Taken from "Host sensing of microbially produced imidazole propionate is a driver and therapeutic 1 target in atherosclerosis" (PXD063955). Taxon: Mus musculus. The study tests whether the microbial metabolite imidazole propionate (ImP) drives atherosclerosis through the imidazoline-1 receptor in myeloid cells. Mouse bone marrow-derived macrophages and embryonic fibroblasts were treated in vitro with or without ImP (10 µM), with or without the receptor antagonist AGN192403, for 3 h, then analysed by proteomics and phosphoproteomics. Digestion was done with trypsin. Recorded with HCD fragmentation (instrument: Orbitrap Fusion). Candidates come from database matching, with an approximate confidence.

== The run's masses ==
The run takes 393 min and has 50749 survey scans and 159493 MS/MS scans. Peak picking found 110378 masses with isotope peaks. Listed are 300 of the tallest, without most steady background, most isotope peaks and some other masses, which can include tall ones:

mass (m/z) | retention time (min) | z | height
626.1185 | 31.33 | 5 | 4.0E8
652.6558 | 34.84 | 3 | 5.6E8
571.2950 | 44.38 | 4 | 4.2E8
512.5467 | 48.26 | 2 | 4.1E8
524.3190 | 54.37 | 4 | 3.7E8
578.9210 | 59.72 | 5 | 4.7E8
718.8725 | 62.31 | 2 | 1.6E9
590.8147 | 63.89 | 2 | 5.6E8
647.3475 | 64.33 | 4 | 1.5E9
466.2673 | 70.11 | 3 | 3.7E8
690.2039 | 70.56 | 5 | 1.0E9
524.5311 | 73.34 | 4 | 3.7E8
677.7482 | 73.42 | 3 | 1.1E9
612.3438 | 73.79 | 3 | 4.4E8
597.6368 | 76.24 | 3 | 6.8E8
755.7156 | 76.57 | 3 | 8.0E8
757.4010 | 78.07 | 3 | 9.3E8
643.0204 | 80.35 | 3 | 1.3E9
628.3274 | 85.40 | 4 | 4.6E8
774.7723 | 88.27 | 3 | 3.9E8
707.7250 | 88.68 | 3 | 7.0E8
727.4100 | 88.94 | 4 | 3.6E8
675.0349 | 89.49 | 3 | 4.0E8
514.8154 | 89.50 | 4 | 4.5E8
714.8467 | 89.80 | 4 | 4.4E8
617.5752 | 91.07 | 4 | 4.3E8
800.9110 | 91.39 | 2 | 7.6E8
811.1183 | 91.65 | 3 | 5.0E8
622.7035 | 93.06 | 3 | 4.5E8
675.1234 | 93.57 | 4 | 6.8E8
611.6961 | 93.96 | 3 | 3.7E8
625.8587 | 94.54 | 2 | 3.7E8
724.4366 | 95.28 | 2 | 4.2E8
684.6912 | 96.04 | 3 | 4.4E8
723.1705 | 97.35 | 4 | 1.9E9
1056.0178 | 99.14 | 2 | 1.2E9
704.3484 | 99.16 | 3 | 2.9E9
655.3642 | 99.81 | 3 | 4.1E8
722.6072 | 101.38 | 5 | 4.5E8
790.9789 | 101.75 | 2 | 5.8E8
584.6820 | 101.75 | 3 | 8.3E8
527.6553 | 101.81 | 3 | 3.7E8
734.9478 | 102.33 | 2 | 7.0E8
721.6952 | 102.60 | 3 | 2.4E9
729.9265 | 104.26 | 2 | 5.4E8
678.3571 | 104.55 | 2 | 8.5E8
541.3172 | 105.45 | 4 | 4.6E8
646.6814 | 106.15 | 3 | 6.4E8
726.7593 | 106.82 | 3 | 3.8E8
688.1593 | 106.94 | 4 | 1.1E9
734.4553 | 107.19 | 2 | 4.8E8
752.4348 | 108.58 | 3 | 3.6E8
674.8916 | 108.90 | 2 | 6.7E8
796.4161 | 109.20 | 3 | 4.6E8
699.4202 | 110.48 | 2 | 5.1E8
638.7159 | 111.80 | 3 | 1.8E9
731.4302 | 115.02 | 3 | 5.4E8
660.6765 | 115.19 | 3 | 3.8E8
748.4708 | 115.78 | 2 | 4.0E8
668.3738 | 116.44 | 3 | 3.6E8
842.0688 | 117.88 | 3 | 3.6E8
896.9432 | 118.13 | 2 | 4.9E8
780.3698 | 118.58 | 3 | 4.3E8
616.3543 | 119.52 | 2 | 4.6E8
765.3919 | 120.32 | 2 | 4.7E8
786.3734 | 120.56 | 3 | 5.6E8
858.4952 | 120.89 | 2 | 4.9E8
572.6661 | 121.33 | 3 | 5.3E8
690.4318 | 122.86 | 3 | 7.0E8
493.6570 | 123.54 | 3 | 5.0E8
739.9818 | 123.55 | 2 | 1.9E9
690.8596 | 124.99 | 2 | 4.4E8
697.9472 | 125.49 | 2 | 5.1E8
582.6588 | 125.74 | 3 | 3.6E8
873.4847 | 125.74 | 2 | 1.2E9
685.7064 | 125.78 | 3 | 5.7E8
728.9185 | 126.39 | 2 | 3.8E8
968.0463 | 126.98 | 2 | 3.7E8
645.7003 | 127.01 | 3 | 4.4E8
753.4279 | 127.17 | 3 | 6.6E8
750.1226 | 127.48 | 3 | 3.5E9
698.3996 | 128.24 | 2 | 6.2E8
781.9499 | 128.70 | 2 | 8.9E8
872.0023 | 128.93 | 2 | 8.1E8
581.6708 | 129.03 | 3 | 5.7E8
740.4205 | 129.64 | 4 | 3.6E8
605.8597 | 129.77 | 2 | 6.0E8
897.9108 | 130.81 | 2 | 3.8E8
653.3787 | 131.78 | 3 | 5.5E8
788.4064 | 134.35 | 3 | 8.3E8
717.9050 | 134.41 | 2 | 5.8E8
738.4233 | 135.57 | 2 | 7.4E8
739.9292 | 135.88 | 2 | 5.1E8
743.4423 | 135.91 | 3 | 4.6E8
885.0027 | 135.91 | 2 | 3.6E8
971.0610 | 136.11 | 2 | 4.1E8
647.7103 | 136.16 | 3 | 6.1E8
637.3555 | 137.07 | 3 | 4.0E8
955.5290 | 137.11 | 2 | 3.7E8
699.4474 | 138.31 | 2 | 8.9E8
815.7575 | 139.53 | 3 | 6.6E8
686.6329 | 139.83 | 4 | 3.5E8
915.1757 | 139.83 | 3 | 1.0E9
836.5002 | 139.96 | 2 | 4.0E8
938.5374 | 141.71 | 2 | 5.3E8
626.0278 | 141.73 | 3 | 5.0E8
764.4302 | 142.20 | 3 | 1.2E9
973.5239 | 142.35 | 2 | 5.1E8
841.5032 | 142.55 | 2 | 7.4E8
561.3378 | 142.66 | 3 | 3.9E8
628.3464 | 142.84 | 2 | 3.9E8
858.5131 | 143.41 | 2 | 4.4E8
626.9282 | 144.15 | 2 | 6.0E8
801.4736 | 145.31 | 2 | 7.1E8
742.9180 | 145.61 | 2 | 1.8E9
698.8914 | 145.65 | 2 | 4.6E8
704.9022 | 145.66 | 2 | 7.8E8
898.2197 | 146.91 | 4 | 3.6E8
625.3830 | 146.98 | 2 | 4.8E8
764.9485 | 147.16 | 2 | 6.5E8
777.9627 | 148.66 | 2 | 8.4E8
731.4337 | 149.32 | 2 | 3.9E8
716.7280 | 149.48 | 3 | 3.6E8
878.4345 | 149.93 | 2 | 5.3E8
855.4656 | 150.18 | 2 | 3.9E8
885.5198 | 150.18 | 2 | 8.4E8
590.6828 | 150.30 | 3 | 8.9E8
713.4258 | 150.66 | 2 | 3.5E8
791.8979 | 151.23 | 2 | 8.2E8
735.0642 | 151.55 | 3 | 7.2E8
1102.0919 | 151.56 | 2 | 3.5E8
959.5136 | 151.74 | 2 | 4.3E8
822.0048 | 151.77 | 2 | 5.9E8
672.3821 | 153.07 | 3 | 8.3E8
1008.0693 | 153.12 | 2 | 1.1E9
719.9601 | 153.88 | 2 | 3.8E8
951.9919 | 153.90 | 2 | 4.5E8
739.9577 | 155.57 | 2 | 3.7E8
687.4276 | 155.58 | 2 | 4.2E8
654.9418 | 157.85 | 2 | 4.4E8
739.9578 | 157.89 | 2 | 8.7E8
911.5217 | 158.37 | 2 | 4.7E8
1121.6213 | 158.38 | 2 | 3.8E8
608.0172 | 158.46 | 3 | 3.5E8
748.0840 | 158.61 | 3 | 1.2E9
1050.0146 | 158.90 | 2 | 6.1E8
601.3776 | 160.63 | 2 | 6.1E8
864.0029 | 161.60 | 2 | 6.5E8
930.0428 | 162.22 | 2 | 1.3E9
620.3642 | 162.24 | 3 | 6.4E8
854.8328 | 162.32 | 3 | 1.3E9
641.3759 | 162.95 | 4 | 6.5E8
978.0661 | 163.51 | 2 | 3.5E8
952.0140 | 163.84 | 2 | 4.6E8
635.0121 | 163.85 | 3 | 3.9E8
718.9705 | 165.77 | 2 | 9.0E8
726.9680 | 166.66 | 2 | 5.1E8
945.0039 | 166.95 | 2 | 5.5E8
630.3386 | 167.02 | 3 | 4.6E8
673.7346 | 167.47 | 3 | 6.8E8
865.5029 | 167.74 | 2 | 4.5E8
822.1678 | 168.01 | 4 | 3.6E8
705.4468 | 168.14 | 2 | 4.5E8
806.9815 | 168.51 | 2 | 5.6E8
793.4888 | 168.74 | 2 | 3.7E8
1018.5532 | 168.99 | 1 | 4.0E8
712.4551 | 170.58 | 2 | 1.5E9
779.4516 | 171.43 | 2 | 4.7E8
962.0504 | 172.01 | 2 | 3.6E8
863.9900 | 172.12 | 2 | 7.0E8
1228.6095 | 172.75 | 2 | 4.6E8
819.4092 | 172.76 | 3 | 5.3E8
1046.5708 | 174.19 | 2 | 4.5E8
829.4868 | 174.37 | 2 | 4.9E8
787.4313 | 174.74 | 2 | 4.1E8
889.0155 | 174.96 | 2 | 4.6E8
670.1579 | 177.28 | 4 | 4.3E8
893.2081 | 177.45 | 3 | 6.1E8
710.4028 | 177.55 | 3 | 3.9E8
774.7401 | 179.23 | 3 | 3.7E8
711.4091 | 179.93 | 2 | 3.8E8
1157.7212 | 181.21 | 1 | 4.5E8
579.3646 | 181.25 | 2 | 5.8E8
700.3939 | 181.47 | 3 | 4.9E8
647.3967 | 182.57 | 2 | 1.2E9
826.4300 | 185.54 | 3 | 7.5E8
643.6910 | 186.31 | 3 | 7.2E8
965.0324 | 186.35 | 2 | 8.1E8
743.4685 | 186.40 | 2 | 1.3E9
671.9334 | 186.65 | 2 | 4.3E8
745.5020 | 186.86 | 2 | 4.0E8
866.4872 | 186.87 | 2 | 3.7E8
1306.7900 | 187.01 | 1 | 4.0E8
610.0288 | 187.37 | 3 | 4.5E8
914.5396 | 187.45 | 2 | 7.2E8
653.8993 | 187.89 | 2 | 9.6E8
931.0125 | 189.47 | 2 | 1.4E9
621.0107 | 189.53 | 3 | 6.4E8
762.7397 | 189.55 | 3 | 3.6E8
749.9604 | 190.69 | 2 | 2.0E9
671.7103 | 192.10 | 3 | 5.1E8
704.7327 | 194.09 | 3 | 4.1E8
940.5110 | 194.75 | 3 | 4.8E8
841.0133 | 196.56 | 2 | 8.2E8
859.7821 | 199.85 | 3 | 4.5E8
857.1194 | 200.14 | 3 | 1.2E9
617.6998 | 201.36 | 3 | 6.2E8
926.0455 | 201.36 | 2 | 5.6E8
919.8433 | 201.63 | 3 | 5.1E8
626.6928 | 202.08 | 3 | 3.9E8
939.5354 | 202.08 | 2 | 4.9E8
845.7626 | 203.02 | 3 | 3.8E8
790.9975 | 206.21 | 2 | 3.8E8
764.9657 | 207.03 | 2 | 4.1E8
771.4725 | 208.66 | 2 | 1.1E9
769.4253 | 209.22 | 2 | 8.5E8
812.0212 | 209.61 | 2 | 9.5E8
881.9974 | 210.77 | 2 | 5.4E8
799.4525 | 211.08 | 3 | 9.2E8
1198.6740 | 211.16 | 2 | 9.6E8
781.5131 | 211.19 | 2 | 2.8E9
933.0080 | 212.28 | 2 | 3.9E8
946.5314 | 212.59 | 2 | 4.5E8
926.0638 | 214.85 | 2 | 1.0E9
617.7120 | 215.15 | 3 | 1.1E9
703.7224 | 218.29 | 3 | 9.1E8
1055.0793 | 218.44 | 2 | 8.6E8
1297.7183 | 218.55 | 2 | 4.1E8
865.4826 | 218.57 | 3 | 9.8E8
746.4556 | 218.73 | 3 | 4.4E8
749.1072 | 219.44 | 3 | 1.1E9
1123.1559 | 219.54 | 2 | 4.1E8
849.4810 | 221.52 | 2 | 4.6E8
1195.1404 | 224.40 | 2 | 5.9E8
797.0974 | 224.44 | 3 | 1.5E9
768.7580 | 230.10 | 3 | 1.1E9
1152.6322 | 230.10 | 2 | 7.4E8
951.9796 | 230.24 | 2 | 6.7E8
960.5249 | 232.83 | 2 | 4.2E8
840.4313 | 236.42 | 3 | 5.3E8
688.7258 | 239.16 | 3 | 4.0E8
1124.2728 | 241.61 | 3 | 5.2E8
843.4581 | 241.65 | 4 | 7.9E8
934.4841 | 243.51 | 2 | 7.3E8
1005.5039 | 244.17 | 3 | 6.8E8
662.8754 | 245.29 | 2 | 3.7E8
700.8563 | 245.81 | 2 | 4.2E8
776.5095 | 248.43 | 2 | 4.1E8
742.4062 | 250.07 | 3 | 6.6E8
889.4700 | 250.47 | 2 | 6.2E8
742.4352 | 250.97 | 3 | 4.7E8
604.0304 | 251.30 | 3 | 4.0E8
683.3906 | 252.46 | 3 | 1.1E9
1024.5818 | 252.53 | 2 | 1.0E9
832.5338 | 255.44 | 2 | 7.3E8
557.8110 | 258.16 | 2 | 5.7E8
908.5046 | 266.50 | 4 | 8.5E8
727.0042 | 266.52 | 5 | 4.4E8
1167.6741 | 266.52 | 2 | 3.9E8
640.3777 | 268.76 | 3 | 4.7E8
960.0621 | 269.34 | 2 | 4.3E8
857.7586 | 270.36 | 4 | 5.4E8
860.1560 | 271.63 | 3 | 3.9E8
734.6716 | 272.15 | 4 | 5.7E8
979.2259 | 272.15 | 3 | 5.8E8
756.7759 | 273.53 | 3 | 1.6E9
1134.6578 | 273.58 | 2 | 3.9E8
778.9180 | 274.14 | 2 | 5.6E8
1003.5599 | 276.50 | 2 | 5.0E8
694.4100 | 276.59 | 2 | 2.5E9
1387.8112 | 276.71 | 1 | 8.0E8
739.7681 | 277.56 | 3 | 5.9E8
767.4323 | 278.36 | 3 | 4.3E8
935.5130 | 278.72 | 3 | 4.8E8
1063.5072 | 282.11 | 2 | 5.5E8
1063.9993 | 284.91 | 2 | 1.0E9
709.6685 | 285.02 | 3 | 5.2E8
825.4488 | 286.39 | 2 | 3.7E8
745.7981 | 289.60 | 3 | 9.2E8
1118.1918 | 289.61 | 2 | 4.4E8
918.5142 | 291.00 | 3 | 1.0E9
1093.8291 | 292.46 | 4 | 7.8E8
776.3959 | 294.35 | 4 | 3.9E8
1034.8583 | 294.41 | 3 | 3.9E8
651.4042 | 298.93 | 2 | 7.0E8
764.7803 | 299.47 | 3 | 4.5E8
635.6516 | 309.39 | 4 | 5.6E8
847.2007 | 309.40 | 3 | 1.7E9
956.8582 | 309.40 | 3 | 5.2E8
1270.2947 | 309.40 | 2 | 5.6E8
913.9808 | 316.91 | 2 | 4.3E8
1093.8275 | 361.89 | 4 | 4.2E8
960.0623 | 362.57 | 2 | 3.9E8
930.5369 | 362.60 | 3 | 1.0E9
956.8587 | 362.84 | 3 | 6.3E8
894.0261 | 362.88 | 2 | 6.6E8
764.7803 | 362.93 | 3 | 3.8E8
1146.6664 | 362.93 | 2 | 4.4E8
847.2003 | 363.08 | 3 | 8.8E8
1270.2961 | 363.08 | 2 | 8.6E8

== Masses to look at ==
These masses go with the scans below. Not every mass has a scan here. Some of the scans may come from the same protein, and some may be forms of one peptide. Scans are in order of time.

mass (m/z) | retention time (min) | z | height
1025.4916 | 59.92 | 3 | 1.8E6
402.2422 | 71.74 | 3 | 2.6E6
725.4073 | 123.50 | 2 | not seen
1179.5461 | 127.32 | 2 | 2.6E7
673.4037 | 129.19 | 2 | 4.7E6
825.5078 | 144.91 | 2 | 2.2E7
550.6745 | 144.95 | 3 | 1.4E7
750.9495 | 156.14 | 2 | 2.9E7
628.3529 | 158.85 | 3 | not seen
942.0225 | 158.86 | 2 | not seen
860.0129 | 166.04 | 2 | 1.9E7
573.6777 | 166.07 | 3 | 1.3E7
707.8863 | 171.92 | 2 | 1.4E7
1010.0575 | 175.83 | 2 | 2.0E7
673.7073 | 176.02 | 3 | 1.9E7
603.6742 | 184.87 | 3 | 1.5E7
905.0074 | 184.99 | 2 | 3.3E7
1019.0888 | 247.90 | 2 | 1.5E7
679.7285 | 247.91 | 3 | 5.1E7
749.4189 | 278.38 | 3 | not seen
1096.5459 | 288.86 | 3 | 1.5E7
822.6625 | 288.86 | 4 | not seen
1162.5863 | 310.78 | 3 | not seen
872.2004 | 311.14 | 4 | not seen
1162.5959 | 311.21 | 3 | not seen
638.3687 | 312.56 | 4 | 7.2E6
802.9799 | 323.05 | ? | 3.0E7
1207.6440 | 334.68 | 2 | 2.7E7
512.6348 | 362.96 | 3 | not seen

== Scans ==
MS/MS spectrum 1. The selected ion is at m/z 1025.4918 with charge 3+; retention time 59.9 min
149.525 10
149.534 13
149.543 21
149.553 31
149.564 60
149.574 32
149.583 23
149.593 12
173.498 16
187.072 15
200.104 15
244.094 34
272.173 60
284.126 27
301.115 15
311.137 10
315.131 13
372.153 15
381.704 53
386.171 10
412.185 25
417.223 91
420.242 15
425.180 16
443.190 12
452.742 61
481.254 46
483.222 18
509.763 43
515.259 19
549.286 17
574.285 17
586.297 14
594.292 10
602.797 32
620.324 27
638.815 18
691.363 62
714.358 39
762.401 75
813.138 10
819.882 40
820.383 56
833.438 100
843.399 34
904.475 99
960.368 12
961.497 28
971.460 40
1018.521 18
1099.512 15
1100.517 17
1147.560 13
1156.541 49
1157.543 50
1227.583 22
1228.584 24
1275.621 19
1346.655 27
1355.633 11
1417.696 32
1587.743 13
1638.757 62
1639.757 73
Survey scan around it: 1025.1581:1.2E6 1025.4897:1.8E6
Top candidate: no reliable match

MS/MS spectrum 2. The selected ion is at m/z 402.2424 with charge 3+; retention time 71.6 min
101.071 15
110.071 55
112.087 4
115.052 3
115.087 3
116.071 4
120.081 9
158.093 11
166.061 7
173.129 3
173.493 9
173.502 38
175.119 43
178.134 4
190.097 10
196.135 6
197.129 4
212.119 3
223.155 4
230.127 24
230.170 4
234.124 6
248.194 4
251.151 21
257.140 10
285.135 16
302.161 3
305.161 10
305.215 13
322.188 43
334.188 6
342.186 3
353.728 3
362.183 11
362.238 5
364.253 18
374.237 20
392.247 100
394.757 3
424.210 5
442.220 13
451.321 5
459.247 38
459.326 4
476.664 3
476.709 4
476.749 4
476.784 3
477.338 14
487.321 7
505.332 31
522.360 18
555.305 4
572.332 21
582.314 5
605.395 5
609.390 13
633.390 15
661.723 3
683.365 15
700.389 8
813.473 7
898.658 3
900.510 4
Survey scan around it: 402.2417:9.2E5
Top candidate: [+304.2071]-SLQLHFR
Confidence in the match: 99%
Competing matches: nothing close
From: Integrin alpha-5 (Itga5, P11688)
Marked peaks: 175.119 [y1] | 322.188 [y2] | 459.247 [y3] | 230.127 [y3++] | 572.332 [y4] | 700.389 [y5] | 813.473 [y6] | 392.247 [b1] | 505.332 [b2] | 633.390 [b3] | 158.093 [y1-NH3] | 305.161 [y2-NH3] | 442.220 [y3-NH3] | 555.305 [y4-NH3] | 683.365 [y5-NH3] | 342.186 [y5-NH3++] | 487.321 [b2-H2O] | 364.253 [a1] | 477.338 [a2] | 605.395 [a3] | 223.155 [internal LH-CO] | 251.151 [internal LH] | 257.140 [internal HF-CO] | 285.135 [internal HF] | 101.071 [immonium Q] | 110.071 [immonium H] | 112.087 [immonium R-NH3] | 120.081 [immonium F] | 305.215 [tag ion]

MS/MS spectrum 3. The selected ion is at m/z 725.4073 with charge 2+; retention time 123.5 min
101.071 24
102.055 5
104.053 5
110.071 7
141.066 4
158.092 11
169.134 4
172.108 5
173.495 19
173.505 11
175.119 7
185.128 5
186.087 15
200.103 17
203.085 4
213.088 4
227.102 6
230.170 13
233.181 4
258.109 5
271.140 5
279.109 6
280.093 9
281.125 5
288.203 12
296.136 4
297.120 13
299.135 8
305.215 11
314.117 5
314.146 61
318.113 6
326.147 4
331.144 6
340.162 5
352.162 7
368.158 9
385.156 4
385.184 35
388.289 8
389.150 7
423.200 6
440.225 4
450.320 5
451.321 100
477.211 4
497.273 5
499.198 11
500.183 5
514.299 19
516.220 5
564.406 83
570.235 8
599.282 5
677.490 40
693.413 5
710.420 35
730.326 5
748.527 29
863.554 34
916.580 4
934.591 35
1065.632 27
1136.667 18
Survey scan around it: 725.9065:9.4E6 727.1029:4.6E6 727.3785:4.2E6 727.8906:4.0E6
Top candidate: no reliable match

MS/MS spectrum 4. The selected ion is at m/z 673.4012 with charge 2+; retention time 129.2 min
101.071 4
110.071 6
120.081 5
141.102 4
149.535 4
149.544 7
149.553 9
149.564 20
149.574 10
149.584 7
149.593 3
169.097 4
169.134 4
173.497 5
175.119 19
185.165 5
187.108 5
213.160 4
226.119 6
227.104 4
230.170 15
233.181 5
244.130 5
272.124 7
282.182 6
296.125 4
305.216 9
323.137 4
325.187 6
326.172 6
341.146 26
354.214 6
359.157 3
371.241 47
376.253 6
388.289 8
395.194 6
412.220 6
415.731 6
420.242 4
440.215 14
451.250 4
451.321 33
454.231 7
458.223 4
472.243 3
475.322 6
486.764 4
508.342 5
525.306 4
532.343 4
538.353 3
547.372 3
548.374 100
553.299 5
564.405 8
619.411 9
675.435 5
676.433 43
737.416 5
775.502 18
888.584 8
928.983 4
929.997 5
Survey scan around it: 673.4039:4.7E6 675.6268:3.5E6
Top candidate: DGVSVLVGAPK[+304.2071]
Confidence in the match: 99%
Competing matches: nothing close
From: Integrin alpha-5 (Itga5, P11688)
Marked peaks: 451.321 [y1] | 548.374 [y2] | 619.411 [y3] | 676.433 [y4] | 775.502 [y5] | 888.584 [y6] | 272.124 [b3] | 359.157 [b4] | 458.223 [b5] | 341.146 [b4-H2O] | 440.215 [b5-H2O] | 553.299 [b6-H2O] | 244.130 [a3] | 141.102 [internal AP-CO] | 169.097 [internal AP] | 185.165 [internal VL-CO] | 187.108 [internal VS] | 213.160 [internal VL] | 226.119 [internal GAP] | 325.187 [internal VGAP] | 305.216 [tag ion]

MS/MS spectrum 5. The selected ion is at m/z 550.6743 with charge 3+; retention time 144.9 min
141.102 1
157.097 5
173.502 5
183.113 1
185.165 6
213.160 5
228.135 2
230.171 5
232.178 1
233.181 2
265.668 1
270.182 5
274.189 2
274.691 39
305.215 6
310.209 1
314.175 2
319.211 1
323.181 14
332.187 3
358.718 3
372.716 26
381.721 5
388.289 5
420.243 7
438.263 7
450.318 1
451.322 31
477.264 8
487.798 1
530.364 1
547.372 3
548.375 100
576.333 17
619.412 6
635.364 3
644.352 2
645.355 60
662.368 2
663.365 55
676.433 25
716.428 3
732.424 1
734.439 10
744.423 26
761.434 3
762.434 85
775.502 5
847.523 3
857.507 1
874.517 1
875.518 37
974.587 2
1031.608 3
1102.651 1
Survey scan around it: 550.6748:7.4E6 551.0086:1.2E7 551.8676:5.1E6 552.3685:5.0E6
Against scan 4, the neutral mass is about 304.21 Da heavier. Shared peaks include scan 4's y1, y2, y3, y4 and y5. Moved by the same mass: scan 4's b3 to 576.333, b4 to 663.365, b5 to 762.434.
Top candidate: [+304.2071]-DGVSVLVGAPK[+304.2071]
Confidence in the match: 99%
Competing matches: nothing close
From: Integrin alpha-5 (Itga5, P11688)
Marked peaks: 451.322 [y1] | 548.375 [y2] | 274.691 [y2++] | 619.412 [y3] | 310.209 [y3++] | 676.433 [y4] | 775.502 [y5] | 420.243 [b1] | 477.264 [b2] | 576.333 [b3] | 663.365 [b4] | 762.434 [b5] | 875.518 [b6] | 974.587 [b7] | 1031.608 [b8] | 1102.651 [b9] | 530.364 [y2-H2O] | 645.355 [b4-H2O] | 744.423 [b5-H2O] | 857.507 [b6-H2O] | 734.439 [a5] | 847.523 [a6] | 157.097 [internal GV] | 185.165 [internal VL-CO] | 213.160 [internal VL] | 228.135 [internal VGA] | 270.182 [internal LVG] | 305.215 [tag ion]

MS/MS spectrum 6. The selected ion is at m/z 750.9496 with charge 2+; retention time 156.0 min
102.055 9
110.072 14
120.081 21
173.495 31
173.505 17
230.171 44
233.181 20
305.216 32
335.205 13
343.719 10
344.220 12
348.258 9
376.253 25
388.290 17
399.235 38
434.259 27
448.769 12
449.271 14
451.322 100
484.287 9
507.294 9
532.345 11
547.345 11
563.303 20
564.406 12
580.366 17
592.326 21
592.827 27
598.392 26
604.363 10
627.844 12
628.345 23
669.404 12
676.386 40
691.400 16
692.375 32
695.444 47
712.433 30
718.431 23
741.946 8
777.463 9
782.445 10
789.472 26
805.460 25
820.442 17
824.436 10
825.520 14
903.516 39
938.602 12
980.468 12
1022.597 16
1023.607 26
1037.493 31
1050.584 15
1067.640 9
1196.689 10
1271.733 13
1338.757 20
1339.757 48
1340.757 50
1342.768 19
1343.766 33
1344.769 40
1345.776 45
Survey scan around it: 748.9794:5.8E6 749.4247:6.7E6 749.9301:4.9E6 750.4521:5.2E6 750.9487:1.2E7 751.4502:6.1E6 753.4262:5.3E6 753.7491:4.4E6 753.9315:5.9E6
Top candidate: [+304.2071]-EELINFK[+304.2071]
Confidence in the match: 99%
Competing matches: nothing close
From: Sorting nexin-5 (Snx5, Q9D8U8)
Marked peaks: 451.322 [y1] | 598.392 [y2] | 712.433 [y3] | 825.520 [y4] | 938.602 [y5] | 1067.640 [y6] | 434.259 [b1] | 563.303 [b2] | 676.386 [b3] | 789.472 [b4] | 903.516 [b5] | 1050.584 [b6] | 741.946 [prec-H2O++] | 102.055 [immonium E] | 120.081 [immonium F] | 305.216 [tag ion]

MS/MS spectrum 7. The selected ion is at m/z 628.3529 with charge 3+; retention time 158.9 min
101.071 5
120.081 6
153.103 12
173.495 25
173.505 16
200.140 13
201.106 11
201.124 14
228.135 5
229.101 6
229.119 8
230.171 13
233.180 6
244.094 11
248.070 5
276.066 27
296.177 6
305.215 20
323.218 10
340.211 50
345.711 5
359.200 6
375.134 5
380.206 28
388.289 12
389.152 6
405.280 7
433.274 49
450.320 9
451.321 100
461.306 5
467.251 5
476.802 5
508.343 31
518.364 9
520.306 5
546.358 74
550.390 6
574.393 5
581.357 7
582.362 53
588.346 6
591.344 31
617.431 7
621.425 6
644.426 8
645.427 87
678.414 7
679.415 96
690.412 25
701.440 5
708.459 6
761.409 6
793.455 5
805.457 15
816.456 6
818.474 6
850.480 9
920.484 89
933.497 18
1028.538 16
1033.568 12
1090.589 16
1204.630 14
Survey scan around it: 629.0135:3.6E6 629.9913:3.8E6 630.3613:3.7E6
Top candidate: [+304.2071]-QLVC[+57.0215]DLGNPMK[+304.2071]
Confidence in the match: 99%
Competing matches: nothing close
From: Integrin alpha-5 (Itga5, P11688)
Marked peaks: 451.321 [y1] | 582.362 [y2] | 679.415 [y3] | 340.211 [y3++] | 793.455 [y4] | 850.480 [y5] | 433.274 [b1] | 546.358 [b2] | 645.427 [b3] | 805.457 [b4] | 920.484 [b5] | 1033.568 [b6] | 1090.589 [b7] | 1204.630 [b8] | 405.280 [a1] | 518.364 [a2] | 617.431 [a3] | 201.106 [internal PM-CO] | 201.124 [internal DL-CO] | 229.101 [internal PM] | 229.119 [internal DL] | 248.070 [internal C[+57.0215]D-CO] | 276.066 [internal C[+57.0215]D] | 375.134 [internal VC[+57.0215]D] | 389.152 [internal C[+57.0215]DL] | 101.071 [immonium Q] | 305.215 [tag ion]

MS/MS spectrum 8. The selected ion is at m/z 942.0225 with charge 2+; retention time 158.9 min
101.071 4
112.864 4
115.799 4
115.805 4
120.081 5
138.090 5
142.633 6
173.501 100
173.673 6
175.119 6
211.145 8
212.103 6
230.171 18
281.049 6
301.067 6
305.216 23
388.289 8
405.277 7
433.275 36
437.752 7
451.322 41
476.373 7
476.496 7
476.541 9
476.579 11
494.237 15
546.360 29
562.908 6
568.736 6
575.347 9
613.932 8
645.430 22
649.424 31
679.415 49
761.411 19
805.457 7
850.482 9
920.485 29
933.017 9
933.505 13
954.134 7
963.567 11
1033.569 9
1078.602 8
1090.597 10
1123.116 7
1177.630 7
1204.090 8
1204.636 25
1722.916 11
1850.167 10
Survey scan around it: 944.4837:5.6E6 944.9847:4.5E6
The same neutral mass as scan 7, in a different charge state and at about the same time. Shared peaks include scan 7's b4, b5, b6, b7, b8, y1, y3 and y5.
Top candidate: [+304.2071]-QLVC[+57.0215]DLGNPMK[+304.2071]
Confidence in the match: 99%
Competing matches: nothing close
From: Integrin alpha-5 (Itga5, P11688)
Marked peaks: 451.322 [y1] | 679.415 [y3] | 850.482 [y5] | 963.567 [y6] | 1078.602 [y7] | 433.275 [b1] | 546.360 [b2] | 645.430 [b3] | 805.457 [b4] | 920.485 [b5] | 1033.569 [b6] | 1090.597 [b7] | 1204.636 [b8] | 405.277 [a1] | 933.017 [prec-H2O++] | 933.505 [prec-NH3++] | 212.103 [internal NP] | 101.071 [immonium Q] | 305.216 [tag ion]

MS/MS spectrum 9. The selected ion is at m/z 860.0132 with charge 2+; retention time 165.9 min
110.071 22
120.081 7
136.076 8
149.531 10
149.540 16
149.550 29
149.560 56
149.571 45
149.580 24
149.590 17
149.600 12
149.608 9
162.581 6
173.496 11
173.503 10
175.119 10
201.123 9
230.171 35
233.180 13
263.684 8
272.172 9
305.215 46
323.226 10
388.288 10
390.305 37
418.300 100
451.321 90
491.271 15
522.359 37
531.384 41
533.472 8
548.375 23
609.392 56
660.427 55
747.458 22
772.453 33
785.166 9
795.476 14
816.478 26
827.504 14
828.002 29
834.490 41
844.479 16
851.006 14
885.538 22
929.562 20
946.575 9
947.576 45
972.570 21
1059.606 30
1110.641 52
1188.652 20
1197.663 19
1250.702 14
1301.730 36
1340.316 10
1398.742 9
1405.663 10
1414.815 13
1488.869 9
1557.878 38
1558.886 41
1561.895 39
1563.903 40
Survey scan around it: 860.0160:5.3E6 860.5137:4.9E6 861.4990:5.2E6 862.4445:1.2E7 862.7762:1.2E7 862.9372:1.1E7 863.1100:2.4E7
Top candidate: [+304.2071]-ILESSLYSAK[+304.2071]
Confidence in the match: 99%
Competing matches: nothing close
From: Integrin alpha-5 (Itga5, P11688)
Marked peaks: 451.321 [y1] | 522.359 [y2] | 609.392 [y3] | 772.453 [y4] | 885.538 [y5] | 972.570 [y6] | 1059.606 [y7] | 1188.652 [y8] | 1301.730 [y9] | 418.300 [b1] | 531.384 [b2] | 660.427 [b3] | 747.458 [b4] | 834.490 [b5] | 947.576 [b6] | 1110.641 [b7] | 1197.663 [b8] | 816.478 [b5-H2O] | 929.562 [b6-H2O] | 1250.702 [b9-H2O] | 390.305 [a1] | 851.006 [prec-H2O++] | 201.123 [internal SL] | 136.076 [immonium Y] | 305.215 [tag ion]

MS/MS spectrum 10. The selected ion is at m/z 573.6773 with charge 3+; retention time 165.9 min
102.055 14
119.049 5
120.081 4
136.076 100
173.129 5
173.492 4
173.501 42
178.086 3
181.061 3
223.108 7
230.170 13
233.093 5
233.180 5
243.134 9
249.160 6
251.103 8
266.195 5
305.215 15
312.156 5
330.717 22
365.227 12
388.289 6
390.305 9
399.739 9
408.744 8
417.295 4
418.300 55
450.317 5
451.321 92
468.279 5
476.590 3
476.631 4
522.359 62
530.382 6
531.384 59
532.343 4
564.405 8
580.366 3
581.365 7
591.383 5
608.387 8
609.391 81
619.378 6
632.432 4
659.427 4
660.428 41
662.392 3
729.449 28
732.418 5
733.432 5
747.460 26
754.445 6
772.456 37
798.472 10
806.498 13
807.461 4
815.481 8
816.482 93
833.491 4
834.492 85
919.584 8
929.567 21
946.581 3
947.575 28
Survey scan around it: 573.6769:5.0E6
Same neutral mass as scan 9, at another charge and at about the same time. Recurring here: scan 9's b3, b4, b5, b6, y1, y2, y3 and y4.
Top candidate: [+304.2071]-ILESSLYSAK[+304.2071]
Confidence in the match: 99%
Competing matches: nothing close
From: Integrin alpha-5 (Itga5, P11688)
Marked peaks: 451.321 [y1] | 522.359 [y2] | 609.391 [y3] | 772.456 [y4] | 418.300 [b1] | 531.384 [b2] | 660.428 [b3] | 747.460 [b4] | 834.492 [b5] | 947.575 [b6] | 591.383 [y3-H2O] | 754.445 [y4-H2O] | 729.449 [b4-H2O] | 816.482 [b5-H2O] | 929.567 [b6-H2O] | 390.305 [a1] | 632.432 [a3] | 806.498 [a5] | 919.584 [a6] | 223.108 [internal YS-CO] | 233.093 [internal YS-H2O] | 243.134 [internal LE] | 251.103 [internal YS] | 102.055 [immonium E] | 136.076 [immonium Y] | 305.215 [tag ion]

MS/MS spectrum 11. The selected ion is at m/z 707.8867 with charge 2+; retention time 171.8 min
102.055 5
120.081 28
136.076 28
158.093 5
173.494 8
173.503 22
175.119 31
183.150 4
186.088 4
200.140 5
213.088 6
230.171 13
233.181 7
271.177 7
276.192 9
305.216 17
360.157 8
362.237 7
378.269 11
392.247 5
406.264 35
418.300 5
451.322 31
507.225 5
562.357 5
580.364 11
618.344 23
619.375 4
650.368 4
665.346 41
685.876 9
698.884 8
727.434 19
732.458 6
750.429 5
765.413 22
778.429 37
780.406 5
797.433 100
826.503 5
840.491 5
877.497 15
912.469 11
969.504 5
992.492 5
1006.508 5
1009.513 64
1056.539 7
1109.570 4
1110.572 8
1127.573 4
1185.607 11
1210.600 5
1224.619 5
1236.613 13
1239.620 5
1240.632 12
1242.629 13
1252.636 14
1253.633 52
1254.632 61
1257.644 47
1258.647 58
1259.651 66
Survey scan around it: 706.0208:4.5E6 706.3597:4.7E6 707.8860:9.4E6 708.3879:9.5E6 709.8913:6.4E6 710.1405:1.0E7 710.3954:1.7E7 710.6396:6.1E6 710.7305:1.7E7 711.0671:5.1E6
Top candidate: [+304.2071]-TPDFFGSALR
Confidence in the match: 99%
Competing matches: nothing close
From: Integrin alpha-5 (Itga5, P11688)
Marked peaks: 175.119 [y1] | 650.368 [y6] | 797.433 [y7] | 1009.513 [y9] | 406.264 [b1] | 618.344 [b3] | 765.413 [b4] | 969.504 [b6] | 1056.539 [b7] | 1127.573 [b8] | 158.093 [y1-NH3] | 271.177 [y2-NH3] | 780.406 [y7-NH3] | 992.492 [y9-NH3] | 1109.570 [b8-H2O] | 378.269 [a1] | 698.884 [prec-H2O++] | 360.157 [internal PDF] | 507.225 [internal PDFF] | 120.081 [immonium F] | 305.216 [tag ion]

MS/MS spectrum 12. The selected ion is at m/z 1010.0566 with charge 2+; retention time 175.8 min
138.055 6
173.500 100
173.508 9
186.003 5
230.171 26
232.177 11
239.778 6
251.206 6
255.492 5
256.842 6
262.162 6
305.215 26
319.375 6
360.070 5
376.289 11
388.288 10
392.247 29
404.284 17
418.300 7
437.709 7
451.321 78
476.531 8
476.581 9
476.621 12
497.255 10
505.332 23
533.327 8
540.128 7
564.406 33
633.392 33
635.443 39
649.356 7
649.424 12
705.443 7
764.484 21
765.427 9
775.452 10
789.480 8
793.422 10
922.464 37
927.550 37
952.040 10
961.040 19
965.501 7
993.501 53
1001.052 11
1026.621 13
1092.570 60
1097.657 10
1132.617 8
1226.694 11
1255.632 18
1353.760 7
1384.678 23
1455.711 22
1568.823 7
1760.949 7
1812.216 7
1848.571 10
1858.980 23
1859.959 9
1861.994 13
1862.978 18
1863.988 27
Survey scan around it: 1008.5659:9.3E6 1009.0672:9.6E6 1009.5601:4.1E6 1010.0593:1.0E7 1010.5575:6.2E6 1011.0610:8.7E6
Top candidate: [+304.2071]-SLQC[+57.0215]EAVYEALK[+304.2071]
Confidence in the match: 99%
Competing matches: nothing close
From: Integrin alpha-5 (Itga5, P11688)
Marked peaks: 451.321 [y1] | 564.406 [y2] | 635.443 [y3] | 764.484 [y4] | 927.550 [y5] | 1026.621 [y6] | 1097.657 [y7] | 1226.694 [y8] | 392.247 [b1] | 505.332 [b2] | 633.392 [b3] | 793.422 [b4] | 922.464 [b5] | 993.501 [b6] | 1092.570 [b7] | 1255.632 [b8] | 1384.678 [b9] | 1455.711 [b10] | 765.427 [a4] | 965.501 [a6] | 1001.052 [prec-H2O++] | 305.215 [tag ion]

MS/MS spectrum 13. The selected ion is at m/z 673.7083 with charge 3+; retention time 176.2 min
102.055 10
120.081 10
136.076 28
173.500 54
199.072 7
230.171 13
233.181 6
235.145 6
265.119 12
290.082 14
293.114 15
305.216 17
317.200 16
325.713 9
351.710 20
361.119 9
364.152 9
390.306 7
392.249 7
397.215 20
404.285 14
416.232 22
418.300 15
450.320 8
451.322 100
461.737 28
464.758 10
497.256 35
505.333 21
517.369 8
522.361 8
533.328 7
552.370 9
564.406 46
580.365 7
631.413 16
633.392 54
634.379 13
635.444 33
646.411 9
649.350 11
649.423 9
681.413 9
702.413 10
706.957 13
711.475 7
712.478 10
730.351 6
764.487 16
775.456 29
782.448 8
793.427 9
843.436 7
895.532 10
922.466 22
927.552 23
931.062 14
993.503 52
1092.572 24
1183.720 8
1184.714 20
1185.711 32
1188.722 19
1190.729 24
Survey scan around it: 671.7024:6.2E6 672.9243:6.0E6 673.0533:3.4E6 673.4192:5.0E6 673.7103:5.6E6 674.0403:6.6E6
Same neutral mass as scan 12, at another charge and at about the same time. Shared peaks include that scan's b5, b6, b7, y1, y2, y3, y4 and y5.
Top candidate: [+304.2071]-SLQC[+57.0215]EAVYEALK[+304.2071]
Confidence in the match: 99%
Competing matches: nothing close
From: Integrin alpha-5 (Itga5, P11688)
Marked peaks: 451.322 [y1] | 564.406 [y2] | 635.444 [y3] | 764.487 [y4] | 927.552 [y5] | 392.249 [b1] | 505.333 [b2] | 633.392 [b3] | 793.427 [b4] | 922.466 [b5] | 993.503 [b6] | 1092.572 [b7] | 361.119 [internal C[+57.0215]EA] | 364.152 [internal YEA] | 102.055 [immonium E] | 136.076 [immonium Y] | 305.216 [tag ion]

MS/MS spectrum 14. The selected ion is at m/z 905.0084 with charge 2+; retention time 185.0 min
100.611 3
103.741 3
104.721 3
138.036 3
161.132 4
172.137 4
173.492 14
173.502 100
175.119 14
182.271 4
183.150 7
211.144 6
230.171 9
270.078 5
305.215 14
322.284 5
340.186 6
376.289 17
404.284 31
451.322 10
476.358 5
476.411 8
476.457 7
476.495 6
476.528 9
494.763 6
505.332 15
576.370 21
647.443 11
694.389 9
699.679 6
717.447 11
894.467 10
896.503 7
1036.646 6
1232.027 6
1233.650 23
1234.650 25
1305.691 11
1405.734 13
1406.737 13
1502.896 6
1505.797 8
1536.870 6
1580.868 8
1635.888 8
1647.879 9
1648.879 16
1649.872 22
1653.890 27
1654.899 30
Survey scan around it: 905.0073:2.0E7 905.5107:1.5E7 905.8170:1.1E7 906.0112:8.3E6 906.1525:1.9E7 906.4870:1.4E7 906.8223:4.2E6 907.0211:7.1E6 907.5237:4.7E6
Top candidate: [+304.2071]-VTAPLEAEYSGLVR
Confidence in the match: 90%
Competing matches: nothing close
From: Integrin alpha-5 (Itga5, P11688)
Marked peaks: 175.119 [y1] | 694.389 [y6] | 894.467 [y8] | 1233.650 [y11] | 1405.734 [y13] | 404.284 [b1] | 505.332 [b2] | 576.370 [b3] | 376.289 [a1] | 896.503 [prec-NH3++] | 340.186 [internal PLE] | 305.215 [tag ion] | 1234.650 [y11 M+1] | 1406.737 [y13 M+1]

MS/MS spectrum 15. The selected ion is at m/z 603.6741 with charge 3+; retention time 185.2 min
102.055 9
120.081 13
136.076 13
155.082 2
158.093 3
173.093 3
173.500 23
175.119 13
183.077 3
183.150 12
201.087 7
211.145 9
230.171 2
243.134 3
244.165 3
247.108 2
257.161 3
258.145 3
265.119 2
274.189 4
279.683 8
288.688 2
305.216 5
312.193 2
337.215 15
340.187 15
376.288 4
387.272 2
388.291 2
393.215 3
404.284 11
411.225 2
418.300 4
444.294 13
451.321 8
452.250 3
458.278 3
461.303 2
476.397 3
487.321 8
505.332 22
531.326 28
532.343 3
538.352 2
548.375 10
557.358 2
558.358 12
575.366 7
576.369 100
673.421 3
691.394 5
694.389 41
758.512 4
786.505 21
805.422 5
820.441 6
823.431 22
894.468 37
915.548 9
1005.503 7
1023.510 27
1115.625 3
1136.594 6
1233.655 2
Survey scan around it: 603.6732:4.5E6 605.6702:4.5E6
The same neutral mass as scan 14, at another charge and at about the same time. Recurring here: scan 14's b1, b2, b3, y1, y6, y8 and y11.
Top candidate: [+304.2071]-VTAPLEAEYSGLVR
Confidence in the match: 99%
Competing matches: nothing close
From: Integrin alpha-5 (Itga5, P11688)
Marked peaks: 175.119 [y1] | 274.189 [y2] | 387.272 [y3] | 444.294 [y4] | 531.326 [y5] | 694.389 [y6] | 823.431 [y7] | 894.468 [y8] | 1023.510 [y9] | 1136.594 [y10] | 1233.655 [y11] | 404.284 [b1] | 505.332 [b2] | 576.369 [b3] | 673.421 [b4] | 786.505 [b5] | 915.548 [b6] | 1115.625 [b8] | 158.093 [y1-NH3] | 257.161 [y2-NH3] | 805.422 [y7-H2O] | 1005.503 [y9-H2O] | 487.321 [b2-H2O] | 558.358 [b3-H2O] | 376.288 [a1] | 548.375 [a3] | 758.512 [a5] | 155.082 [internal TA-H2O] | 173.093 [internal TA] | 183.077 [internal EA-H2O] | 183.150 [internal PL-CO] | 201.087 [internal EA] | 211.145 [internal PL] | 243.134 [internal LE] | 258.145 [internal SGL] | 340.187 [internal PLE] | 411.225 [internal APLE] | 102.055 [immonium E] | 136.076 [immonium Y] | 305.216 [tag ion]

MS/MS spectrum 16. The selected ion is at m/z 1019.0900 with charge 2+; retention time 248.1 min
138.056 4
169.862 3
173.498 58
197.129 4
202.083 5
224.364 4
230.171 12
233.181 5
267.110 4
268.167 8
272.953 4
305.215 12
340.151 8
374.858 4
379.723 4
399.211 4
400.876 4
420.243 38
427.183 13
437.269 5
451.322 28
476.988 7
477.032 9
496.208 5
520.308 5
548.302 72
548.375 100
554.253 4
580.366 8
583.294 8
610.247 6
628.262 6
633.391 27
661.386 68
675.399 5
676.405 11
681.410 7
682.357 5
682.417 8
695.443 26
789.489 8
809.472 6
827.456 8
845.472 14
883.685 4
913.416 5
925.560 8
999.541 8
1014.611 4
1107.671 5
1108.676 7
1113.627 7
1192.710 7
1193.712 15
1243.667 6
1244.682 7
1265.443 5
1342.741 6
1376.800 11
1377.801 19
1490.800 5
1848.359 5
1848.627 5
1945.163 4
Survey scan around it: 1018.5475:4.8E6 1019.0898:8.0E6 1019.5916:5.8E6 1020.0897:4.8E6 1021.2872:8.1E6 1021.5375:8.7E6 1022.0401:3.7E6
Top candidate: [+304.2071]-DQIPSPGLMVFPK[+304.2071]
Confidence in the match: 99%
Competing matches: nothing close
From: Sodium/potassium-transporting ATPase subunit beta-3 (Atp1b3, P97370)
Marked peaks: 451.322 [y1] | 548.375 [y2] | 695.443 [y3] | 925.560 [y5] | 1192.710 [y8] | 1376.800 [y10] | 809.472 [y12++] | 420.243 [b1] | 548.302 [b2] | 661.386 [b3] | 845.472 [b5] | 999.541 [b7] | 1243.667 [b9] | 1342.741 [b10] | 827.456 [b5-H2O] | 520.308 [a2] | 633.391 [a3] | 268.167 [internal PGL] | 399.211 [internal PGLM] | 583.294 [internal PSPGLM] | 305.215 [tag ion]

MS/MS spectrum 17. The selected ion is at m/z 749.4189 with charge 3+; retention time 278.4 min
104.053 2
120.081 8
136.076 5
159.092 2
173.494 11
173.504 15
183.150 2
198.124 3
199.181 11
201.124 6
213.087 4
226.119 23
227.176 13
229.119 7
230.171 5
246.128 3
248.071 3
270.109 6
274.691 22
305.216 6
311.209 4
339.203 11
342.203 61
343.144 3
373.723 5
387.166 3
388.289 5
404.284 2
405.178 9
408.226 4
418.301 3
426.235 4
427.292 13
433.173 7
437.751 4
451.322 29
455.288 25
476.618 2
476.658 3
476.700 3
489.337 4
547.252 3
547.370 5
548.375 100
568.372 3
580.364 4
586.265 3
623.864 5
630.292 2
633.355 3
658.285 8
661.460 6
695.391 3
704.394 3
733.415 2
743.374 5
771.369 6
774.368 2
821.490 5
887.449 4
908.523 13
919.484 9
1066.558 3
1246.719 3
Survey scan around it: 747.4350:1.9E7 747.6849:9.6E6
Top candidate: IIDLIPDGYPQISC[+57.0215]LPK[+304.2071]
Confidence in the match: 99%
Competing matches: nothing close
From: Sodium/potassium-transporting ATPase subunit beta-3 (Atp1b3, P97370)
Marked peaks: 451.322 [y1] | 548.375 [y2] | 274.691 [y2++] | 661.460 [y3] | 821.490 [y4] | 908.523 [y5] | 1246.719 [y8] | 623.864 [y8++] | 227.176 [b2] | 342.203 [b3] | 455.288 [b4] | 568.372 [b5] | 199.181 [a2] | 427.292 [a4] | 198.124 [internal PQ-CO] | 201.124 [internal IS] | 213.087 [internal PD] | 226.119 [internal PQ] | 229.119 [internal ID] | 248.071 [internal SC[+57.0215]] | 270.109 [internal PDG] | 339.203 [internal PQI] | 426.235 [internal PQIS] | 433.173 [internal PDGY] | 586.265 [internal PQISC[+57.0215]] | 658.285 [internal PDGYPQ] | 136.076 [immonium Y] | 305.216 [tag ion]

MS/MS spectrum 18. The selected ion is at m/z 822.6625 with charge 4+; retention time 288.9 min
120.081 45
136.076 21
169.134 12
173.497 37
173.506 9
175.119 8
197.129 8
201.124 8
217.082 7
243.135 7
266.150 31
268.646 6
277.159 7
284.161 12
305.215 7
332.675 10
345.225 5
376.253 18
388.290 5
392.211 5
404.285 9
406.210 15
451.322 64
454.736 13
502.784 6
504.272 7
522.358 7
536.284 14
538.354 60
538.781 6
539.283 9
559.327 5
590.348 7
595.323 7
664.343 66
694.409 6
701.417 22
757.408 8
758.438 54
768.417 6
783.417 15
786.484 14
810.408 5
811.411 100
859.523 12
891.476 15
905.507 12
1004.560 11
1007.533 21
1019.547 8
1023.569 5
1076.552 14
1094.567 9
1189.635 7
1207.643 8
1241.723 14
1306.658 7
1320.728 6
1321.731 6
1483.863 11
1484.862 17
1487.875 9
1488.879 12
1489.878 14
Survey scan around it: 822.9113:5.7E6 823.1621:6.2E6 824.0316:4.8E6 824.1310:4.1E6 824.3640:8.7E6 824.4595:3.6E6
Top candidate: [+304.2071]-AC[+57.0215]QFPVSLLEEC[+57.0215]SGVTDANFGYSK[+304.2071]
Confidence in the match: 99%
Competing matches: nothing close
From: Sodium/potassium-transporting ATPase subunit beta-3 (Atp1b3, P97370)
Marked peaks: 451.322 [y1] | 538.354 [y2] | 701.417 [y3] | 758.438 [y4] | 905.507 [y5] | 1019.547 [y6] | 1306.658 [y9] | 376.253 [b1] | 536.284 [b2] | 664.343 [b3] | 811.411 [b4] | 1007.533 [b6] | 1094.567 [b7] | 1207.643 [b8] | 1320.728 [b9] | 1076.552 [b7-H2O] | 1189.635 [b8-H2O] | 783.417 [a4] | 169.134 [internal PV-CO] | 197.129 [internal PV] | 201.124 [internal SL] | 217.082 [internal TD] | 243.135 [internal LE] | 266.150 [internal PVS-H2O] | 284.161 [internal PVS] | 120.081 [immonium F] | 136.076 [immonium Y] | 305.215 [tag ion] | 1321.731 [b9 M+1]

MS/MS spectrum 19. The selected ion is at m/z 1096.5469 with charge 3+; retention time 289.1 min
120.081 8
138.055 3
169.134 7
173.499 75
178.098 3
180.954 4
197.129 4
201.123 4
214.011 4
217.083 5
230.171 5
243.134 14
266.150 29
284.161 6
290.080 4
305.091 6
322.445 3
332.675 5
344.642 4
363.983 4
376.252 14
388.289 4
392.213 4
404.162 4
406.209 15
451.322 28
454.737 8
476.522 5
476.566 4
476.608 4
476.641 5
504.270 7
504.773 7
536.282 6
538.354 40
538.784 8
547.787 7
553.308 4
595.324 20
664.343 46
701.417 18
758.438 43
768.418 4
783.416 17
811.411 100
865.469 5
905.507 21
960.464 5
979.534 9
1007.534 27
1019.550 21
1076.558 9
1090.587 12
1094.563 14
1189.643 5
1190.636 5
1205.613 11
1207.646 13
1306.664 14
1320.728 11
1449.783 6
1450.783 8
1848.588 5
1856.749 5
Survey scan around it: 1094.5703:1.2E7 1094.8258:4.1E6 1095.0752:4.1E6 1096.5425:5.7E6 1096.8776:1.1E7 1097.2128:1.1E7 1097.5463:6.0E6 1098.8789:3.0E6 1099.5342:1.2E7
The same neutral mass as scan 18, at another charge and at about the same time. Shared peaks include scan 18's b9, y1, y2, y3, y4, y5, y6 and y9.
Top candidate: [+304.2071]-AC[+57.0215]QFPVSLLEEC[+57.0215]SGVTDANFGYSK[+304.2071]
Confidence in the match: 99%
Competing matches: nothing close
From: Sodium/potassium-transporting ATPase subunit beta-3 (Atp1b3, P97370)
Marked peaks: 451.322 [y1] | 538.354 [y2] | 701.417 [y3] | 758.438 [y4] | 905.507 [y5] | 1019.550 [y6] | 1090.587 [y7] | 1205.613 [y8] | 1306.664 [y9] | 376.252 [b1] | 536.282 [b2] | 664.343 [b3] | 811.411 [b4] | 1007.534 [b6] | 1094.563 [b7] | 1207.646 [b8] | 1320.728 [b9] | 1449.783 [b10] | 1076.558 [b7-H2O] | 1189.643 [b8-H2O] | 783.416 [a4] | 979.534 [a6] | 169.134 [internal PV-CO] | 197.129 [internal PV] | 201.123 [internal SL] | 217.083 [internal TD] | 243.134 [internal LE] | 266.150 [internal PVS-H2O] | 284.161 [internal PVS] | 290.080 [internal EC[+57.0215]] | 305.091 [internal C[+57.0215]SG] | 404.162 [internal C[+57.0215]SGV] | 120.081 [immonium F] | 1190.636 [b8-H2O M+1] | 1450.783 [b10 M+1]

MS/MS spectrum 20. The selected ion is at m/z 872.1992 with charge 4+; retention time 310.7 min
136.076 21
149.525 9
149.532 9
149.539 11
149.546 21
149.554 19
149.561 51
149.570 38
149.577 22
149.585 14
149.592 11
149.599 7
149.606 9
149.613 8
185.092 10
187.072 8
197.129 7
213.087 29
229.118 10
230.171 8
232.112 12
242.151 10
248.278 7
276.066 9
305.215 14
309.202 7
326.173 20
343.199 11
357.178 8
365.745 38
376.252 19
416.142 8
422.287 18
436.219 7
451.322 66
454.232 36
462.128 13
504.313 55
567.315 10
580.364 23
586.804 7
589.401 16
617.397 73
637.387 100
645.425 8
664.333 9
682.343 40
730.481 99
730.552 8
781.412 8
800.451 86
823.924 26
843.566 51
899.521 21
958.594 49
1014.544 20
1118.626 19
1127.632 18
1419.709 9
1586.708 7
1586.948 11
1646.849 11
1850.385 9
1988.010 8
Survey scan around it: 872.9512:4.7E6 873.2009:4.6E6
Top candidate: [+304.2071]-AQILLDC[+57.0215]GEDNIC[+57.0215]VPDLQLDVYGEK[+304.2071]
Confidence in the match: 99%
Competing matches: nothing close
From: Integrin alpha-5 (Itga5, P11688)
Marked peaks: 451.322 [y1] | 580.364 [y2] | 637.387 [y3] | 800.451 [y4] | 899.521 [y5] | 1014.544 [y6] | 1127.632 [y7] | 376.252 [b1] | 504.313 [b2] | 617.397 [b3] | 730.481 [b4] | 843.566 [b5] | 958.594 [b6] | 1118.626 [b7] | 1419.709 [b10] | 1646.849 [b12] | 589.401 [a3] | 185.092 [internal PD-CO] | 187.072 [internal GE] | 197.129 [internal VP] | 213.087 [internal PD] | 229.118 [internal LD] | 242.151 [internal QI] | 276.066 [internal DC[+57.0215]] | 326.173 [internal PDL] | 357.178 [internal DLQ] | 416.142 [internal GEDN] | 454.232 [internal PDLQ] | 462.128 [internal DC[+57.0215]GE] | 567.315 [internal PDLQL] | 682.343 [internal PDLQLD] | 136.076 [immonium Y] | 305.215 [tag ion]

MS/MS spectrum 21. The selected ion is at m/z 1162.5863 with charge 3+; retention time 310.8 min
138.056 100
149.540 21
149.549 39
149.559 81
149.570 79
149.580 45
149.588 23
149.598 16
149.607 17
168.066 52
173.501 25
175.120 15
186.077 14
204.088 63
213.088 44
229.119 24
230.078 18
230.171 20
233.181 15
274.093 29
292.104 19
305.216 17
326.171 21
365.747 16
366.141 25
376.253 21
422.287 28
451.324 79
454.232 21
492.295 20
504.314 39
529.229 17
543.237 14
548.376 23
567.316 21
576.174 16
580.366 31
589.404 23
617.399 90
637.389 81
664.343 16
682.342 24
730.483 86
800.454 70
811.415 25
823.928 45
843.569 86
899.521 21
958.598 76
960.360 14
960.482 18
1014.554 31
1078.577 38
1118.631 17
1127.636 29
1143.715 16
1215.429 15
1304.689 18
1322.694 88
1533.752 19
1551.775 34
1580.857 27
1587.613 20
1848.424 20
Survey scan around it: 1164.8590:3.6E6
Same neutral mass as scan 20, in a different charge state and at about the same time. The peaks in common include that scan's b7, y1, y2, y3, y4, y5, y6 and y7.
Top candidate: [+304.2071]-AQILLDC[+57.0215]GEDNIC[+57.0215]VPDLQLDVYGEK[+304.2071]
Confidence in the match: 90%
Competing matches: nothing close
From: Integrin alpha-5 (Itga5, P11688)
Marked peaks: 451.324 [y1] | 580.366 [y2] | 637.389 [y3] | 800.454 [y4] | 899.521 [y5] | 1014.554 [y6] | 1127.636 [y7] | 1580.857 [y11] | 376.253 [b1] | 504.314 [b2] | 617.399 [b3] | 730.483 [b4] | 843.569 [b5] | 958.598 [b6] | 1118.631 [b7] | 1304.689 [b9] | 1533.752 [b11] | 589.404 [a3] | 326.171 [internal PDL] | 454.232 [internal PDLQ] | 567.316 [internal PDLQL] | 682.342 [internal PDLQLD] | 305.216 [tag ion]

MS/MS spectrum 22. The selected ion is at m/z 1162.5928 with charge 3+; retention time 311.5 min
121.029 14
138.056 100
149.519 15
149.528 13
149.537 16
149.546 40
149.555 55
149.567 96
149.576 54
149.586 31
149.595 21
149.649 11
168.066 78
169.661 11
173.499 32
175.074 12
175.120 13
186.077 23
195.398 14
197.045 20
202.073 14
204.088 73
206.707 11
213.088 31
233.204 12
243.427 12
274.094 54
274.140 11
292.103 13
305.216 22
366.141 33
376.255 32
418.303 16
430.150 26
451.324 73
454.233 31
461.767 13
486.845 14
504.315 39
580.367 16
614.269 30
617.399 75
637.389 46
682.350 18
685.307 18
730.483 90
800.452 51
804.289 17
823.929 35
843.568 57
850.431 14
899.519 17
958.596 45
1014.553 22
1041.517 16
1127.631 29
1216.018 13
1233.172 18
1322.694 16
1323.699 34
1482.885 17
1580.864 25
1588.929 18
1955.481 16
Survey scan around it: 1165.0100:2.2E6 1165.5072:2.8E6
The same neutral mass as scan 20, in a different charge state. The peaks in common include that scan's b6, y1, y2, y3, y4, y5, y6 and y7.
Top candidate: [+304.2071]-AQILLDC[+57.0215]GEDNIC[+57.0215]VPDLQLDVYGEK[+304.2071]
Confidence in the match: 99%
Competing matches: nothing close
From: Integrin alpha-5 (Itga5, P11688)
Marked peaks: 451.324 [y1] | 580.367 [y2] | 637.389 [y3] | 800.452 [y4] | 899.519 [y5] | 1014.553 [y6] | 1127.631 [y7] | 1580.864 [y11] | 376.255 [b1] | 504.315 [b2] | 617.399 [b3] | 730.483 [b4] | 843.568 [b5] | 958.596 [b6] | 454.233 [internal PDLQ] | 682.350 [internal PDLQLD] | 305.216 [tag ion]

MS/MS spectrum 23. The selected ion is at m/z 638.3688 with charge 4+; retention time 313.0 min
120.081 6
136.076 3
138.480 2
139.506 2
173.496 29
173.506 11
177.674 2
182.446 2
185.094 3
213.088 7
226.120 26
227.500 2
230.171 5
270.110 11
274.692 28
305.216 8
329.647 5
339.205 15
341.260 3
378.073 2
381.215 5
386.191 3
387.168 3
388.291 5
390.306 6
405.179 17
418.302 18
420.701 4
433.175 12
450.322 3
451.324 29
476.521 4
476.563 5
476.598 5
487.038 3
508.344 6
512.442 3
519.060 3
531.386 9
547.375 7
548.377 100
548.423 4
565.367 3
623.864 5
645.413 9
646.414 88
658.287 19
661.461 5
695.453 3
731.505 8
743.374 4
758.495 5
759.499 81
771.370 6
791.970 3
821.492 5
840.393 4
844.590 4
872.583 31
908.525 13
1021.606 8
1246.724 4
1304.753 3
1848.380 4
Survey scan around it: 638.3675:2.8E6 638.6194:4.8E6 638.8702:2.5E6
Compared with scan 17, the neutral mass is about 304.21 Da heavier. The peaks in common include that scan's y1, y2, y2++, y3, y4, y5, y8 and y8++. Shifted by that mass: that scan's b2 to 531.386, b3 to 646.414, b4 to 759.499, b5 to 872.583.
Top candidate: [+304.2071]-IIDLIPDGYPQISC[+57.0215]LPK[+304.2071]
Confidence in the match: 99%
Competing matches: nothing close
From: Sodium/potassium-transporting ATPase subunit beta-3 (Atp1b3, P97370)
Marked peaks: 451.324 [y1] | 548.377 [y2] | 274.692 [y2++] | 661.461 [y3] | 821.492 [y4] | 908.525 [y5] | 1021.606 [y6] | 1246.724 [y8] | 623.864 [y8++] | 418.302 [b1] | 531.386 [b2] | 646.414 [b3] | 759.499 [b4] | 872.583 [b5] | 1304.753 [b9] | 390.306 [a1] | 731.505 [a4] | 844.590 [a5] | 185.094 [internal PD-CO] | 213.088 [internal PD] | 226.120 [internal PQ] | 270.110 [internal PDG] | 339.205 [internal PQI] | 433.175 [internal PDGY] | 658.287 [internal PDGYPQ] | 136.076 [immonium Y] | 305.216 [tag ion]

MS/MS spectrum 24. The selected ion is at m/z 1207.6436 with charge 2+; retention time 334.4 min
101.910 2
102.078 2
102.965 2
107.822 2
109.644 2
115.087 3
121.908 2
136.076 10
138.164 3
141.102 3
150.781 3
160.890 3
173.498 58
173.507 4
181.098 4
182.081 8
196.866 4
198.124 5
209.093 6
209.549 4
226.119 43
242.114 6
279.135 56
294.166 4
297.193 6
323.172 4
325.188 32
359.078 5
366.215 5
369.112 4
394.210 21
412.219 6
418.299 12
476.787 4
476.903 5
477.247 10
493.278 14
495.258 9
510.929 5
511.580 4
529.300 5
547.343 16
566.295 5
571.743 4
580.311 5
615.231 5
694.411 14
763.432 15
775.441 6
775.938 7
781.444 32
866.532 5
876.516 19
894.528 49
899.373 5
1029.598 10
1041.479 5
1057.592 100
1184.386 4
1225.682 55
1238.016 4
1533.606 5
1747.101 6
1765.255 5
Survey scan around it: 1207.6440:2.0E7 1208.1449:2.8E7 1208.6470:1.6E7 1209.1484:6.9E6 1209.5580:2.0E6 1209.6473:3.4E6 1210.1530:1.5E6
Top candidate: none found

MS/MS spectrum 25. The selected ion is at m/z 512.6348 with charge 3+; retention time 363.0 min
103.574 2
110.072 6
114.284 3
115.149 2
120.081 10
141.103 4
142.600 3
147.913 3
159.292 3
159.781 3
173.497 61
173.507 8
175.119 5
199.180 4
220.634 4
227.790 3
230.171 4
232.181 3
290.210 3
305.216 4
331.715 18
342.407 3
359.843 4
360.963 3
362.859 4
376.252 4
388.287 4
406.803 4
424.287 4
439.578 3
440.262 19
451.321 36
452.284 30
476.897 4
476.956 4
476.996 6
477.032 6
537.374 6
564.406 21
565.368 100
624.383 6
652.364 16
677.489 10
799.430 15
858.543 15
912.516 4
Top candidate: no confident match

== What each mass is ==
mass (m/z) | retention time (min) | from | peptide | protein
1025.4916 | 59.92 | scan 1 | unknown | -
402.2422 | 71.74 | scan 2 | [+304.2071]-SLQLHFR | Itga5
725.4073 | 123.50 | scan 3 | unknown | -
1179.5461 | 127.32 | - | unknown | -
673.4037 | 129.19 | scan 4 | DGVSVLVGAPK[+304.2071] | Itga5
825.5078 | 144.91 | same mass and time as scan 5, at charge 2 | [+304.2071]-DGVSVLVGAPK[+304.2071] | Itga5
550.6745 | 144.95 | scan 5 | [+304.2071]-DGVSVLVGAPK[+304.2071] | Itga5
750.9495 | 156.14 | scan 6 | [+304.2071]-EELINFK[+304.2071] | Snx5
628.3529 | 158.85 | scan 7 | [+304.2071]-QLVC[+57.0215]DLGNPMK[+304.2071] | Itga5
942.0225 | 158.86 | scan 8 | [+304.2071]-QLVC[+57.0215]DLGNPMK[+304.2071] | Itga5
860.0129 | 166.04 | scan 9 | [+304.2071]-ILESSLYSAK[+304.2071] | Itga5
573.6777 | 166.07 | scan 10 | [+304.2071]-ILESSLYSAK[+304.2071] | Itga5
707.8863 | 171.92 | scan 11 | [+304.2071]-TPDFFGSALR | Itga5
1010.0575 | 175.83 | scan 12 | [+304.2071]-SLQC[+57.0215]EAVYEALK[+304.2071] | Itga5
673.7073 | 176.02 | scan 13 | [+304.2071]-SLQC[+57.0215]EAVYEALK[+304.2071] | Itga5
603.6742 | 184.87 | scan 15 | [+304.2071]-VTAPLEAEYSGLVR | Itga5
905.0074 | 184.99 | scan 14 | [+304.2071]-VTAPLEAEYSGLVR | Itga5
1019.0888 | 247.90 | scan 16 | [+304.2071]-DQIPSPGLMVFPK[+304.2071] | Atp1b3
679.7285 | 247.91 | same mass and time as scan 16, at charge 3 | [+304.2071]-DQIPSPGLMVFPK[+304.2071] | Atp1b3
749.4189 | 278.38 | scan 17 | IIDLIPDGYPQISC[+57.0215]LPK[+304.2071] | Atp1b3
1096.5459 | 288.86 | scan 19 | [+304.2071]-AC[+57.0215]QFPVSLLEEC[+57.0215]SGVTDANFGYSK[+304.2071] | Atp1b3
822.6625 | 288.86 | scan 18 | [+304.2071]-AC[+57.0215]QFPVSLLEEC[+57.0215]SGVTDANFGYSK[+304.2071] | Atp1b3
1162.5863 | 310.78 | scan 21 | [+304.2071]-AQILLDC[+57.0215]GEDNIC[+57.0215]VPDLQLDVYGEK[+304.2071] | Itga5
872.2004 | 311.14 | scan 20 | [+304.2071]-AQILLDC[+57.0215]GEDNIC[+57.0215]VPDLQLDVYGEK[+304.2071] | Itga5
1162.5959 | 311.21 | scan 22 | [+304.2071]-AQILLDC[+57.0215]GEDNIC[+57.0215]VPDLQLDVYGEK[+304.2071] | Itga5
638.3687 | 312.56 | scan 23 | [+304.2071]-IIDLIPDGYPQISC[+57.0215]LPK[+304.2071] | Atp1b3
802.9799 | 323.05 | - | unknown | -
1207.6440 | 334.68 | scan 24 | unknown | -
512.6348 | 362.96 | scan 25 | unknown | -

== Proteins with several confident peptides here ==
- Scans 2, 4, 5, 7, 8, 9, 10, 11, 12, 13, 14, 15, 20, 21 and 22: 8 peptides of Integrin alpha-5 (Itga5, P11688). These scans cover residues 75-85, 123-132, 455-464, 642-666, 698-711, 731-741, 937-943 and 958-969 of its 1053 residues.
- Scans 16, 17, 18, 19 and 23: 3 peptides of Sodium/potassium-transporting ATPase subunit beta-3 (Atp1b3, P97370). These scans cover residues 74-86, 143-166 and 178-194 of its 278 residues.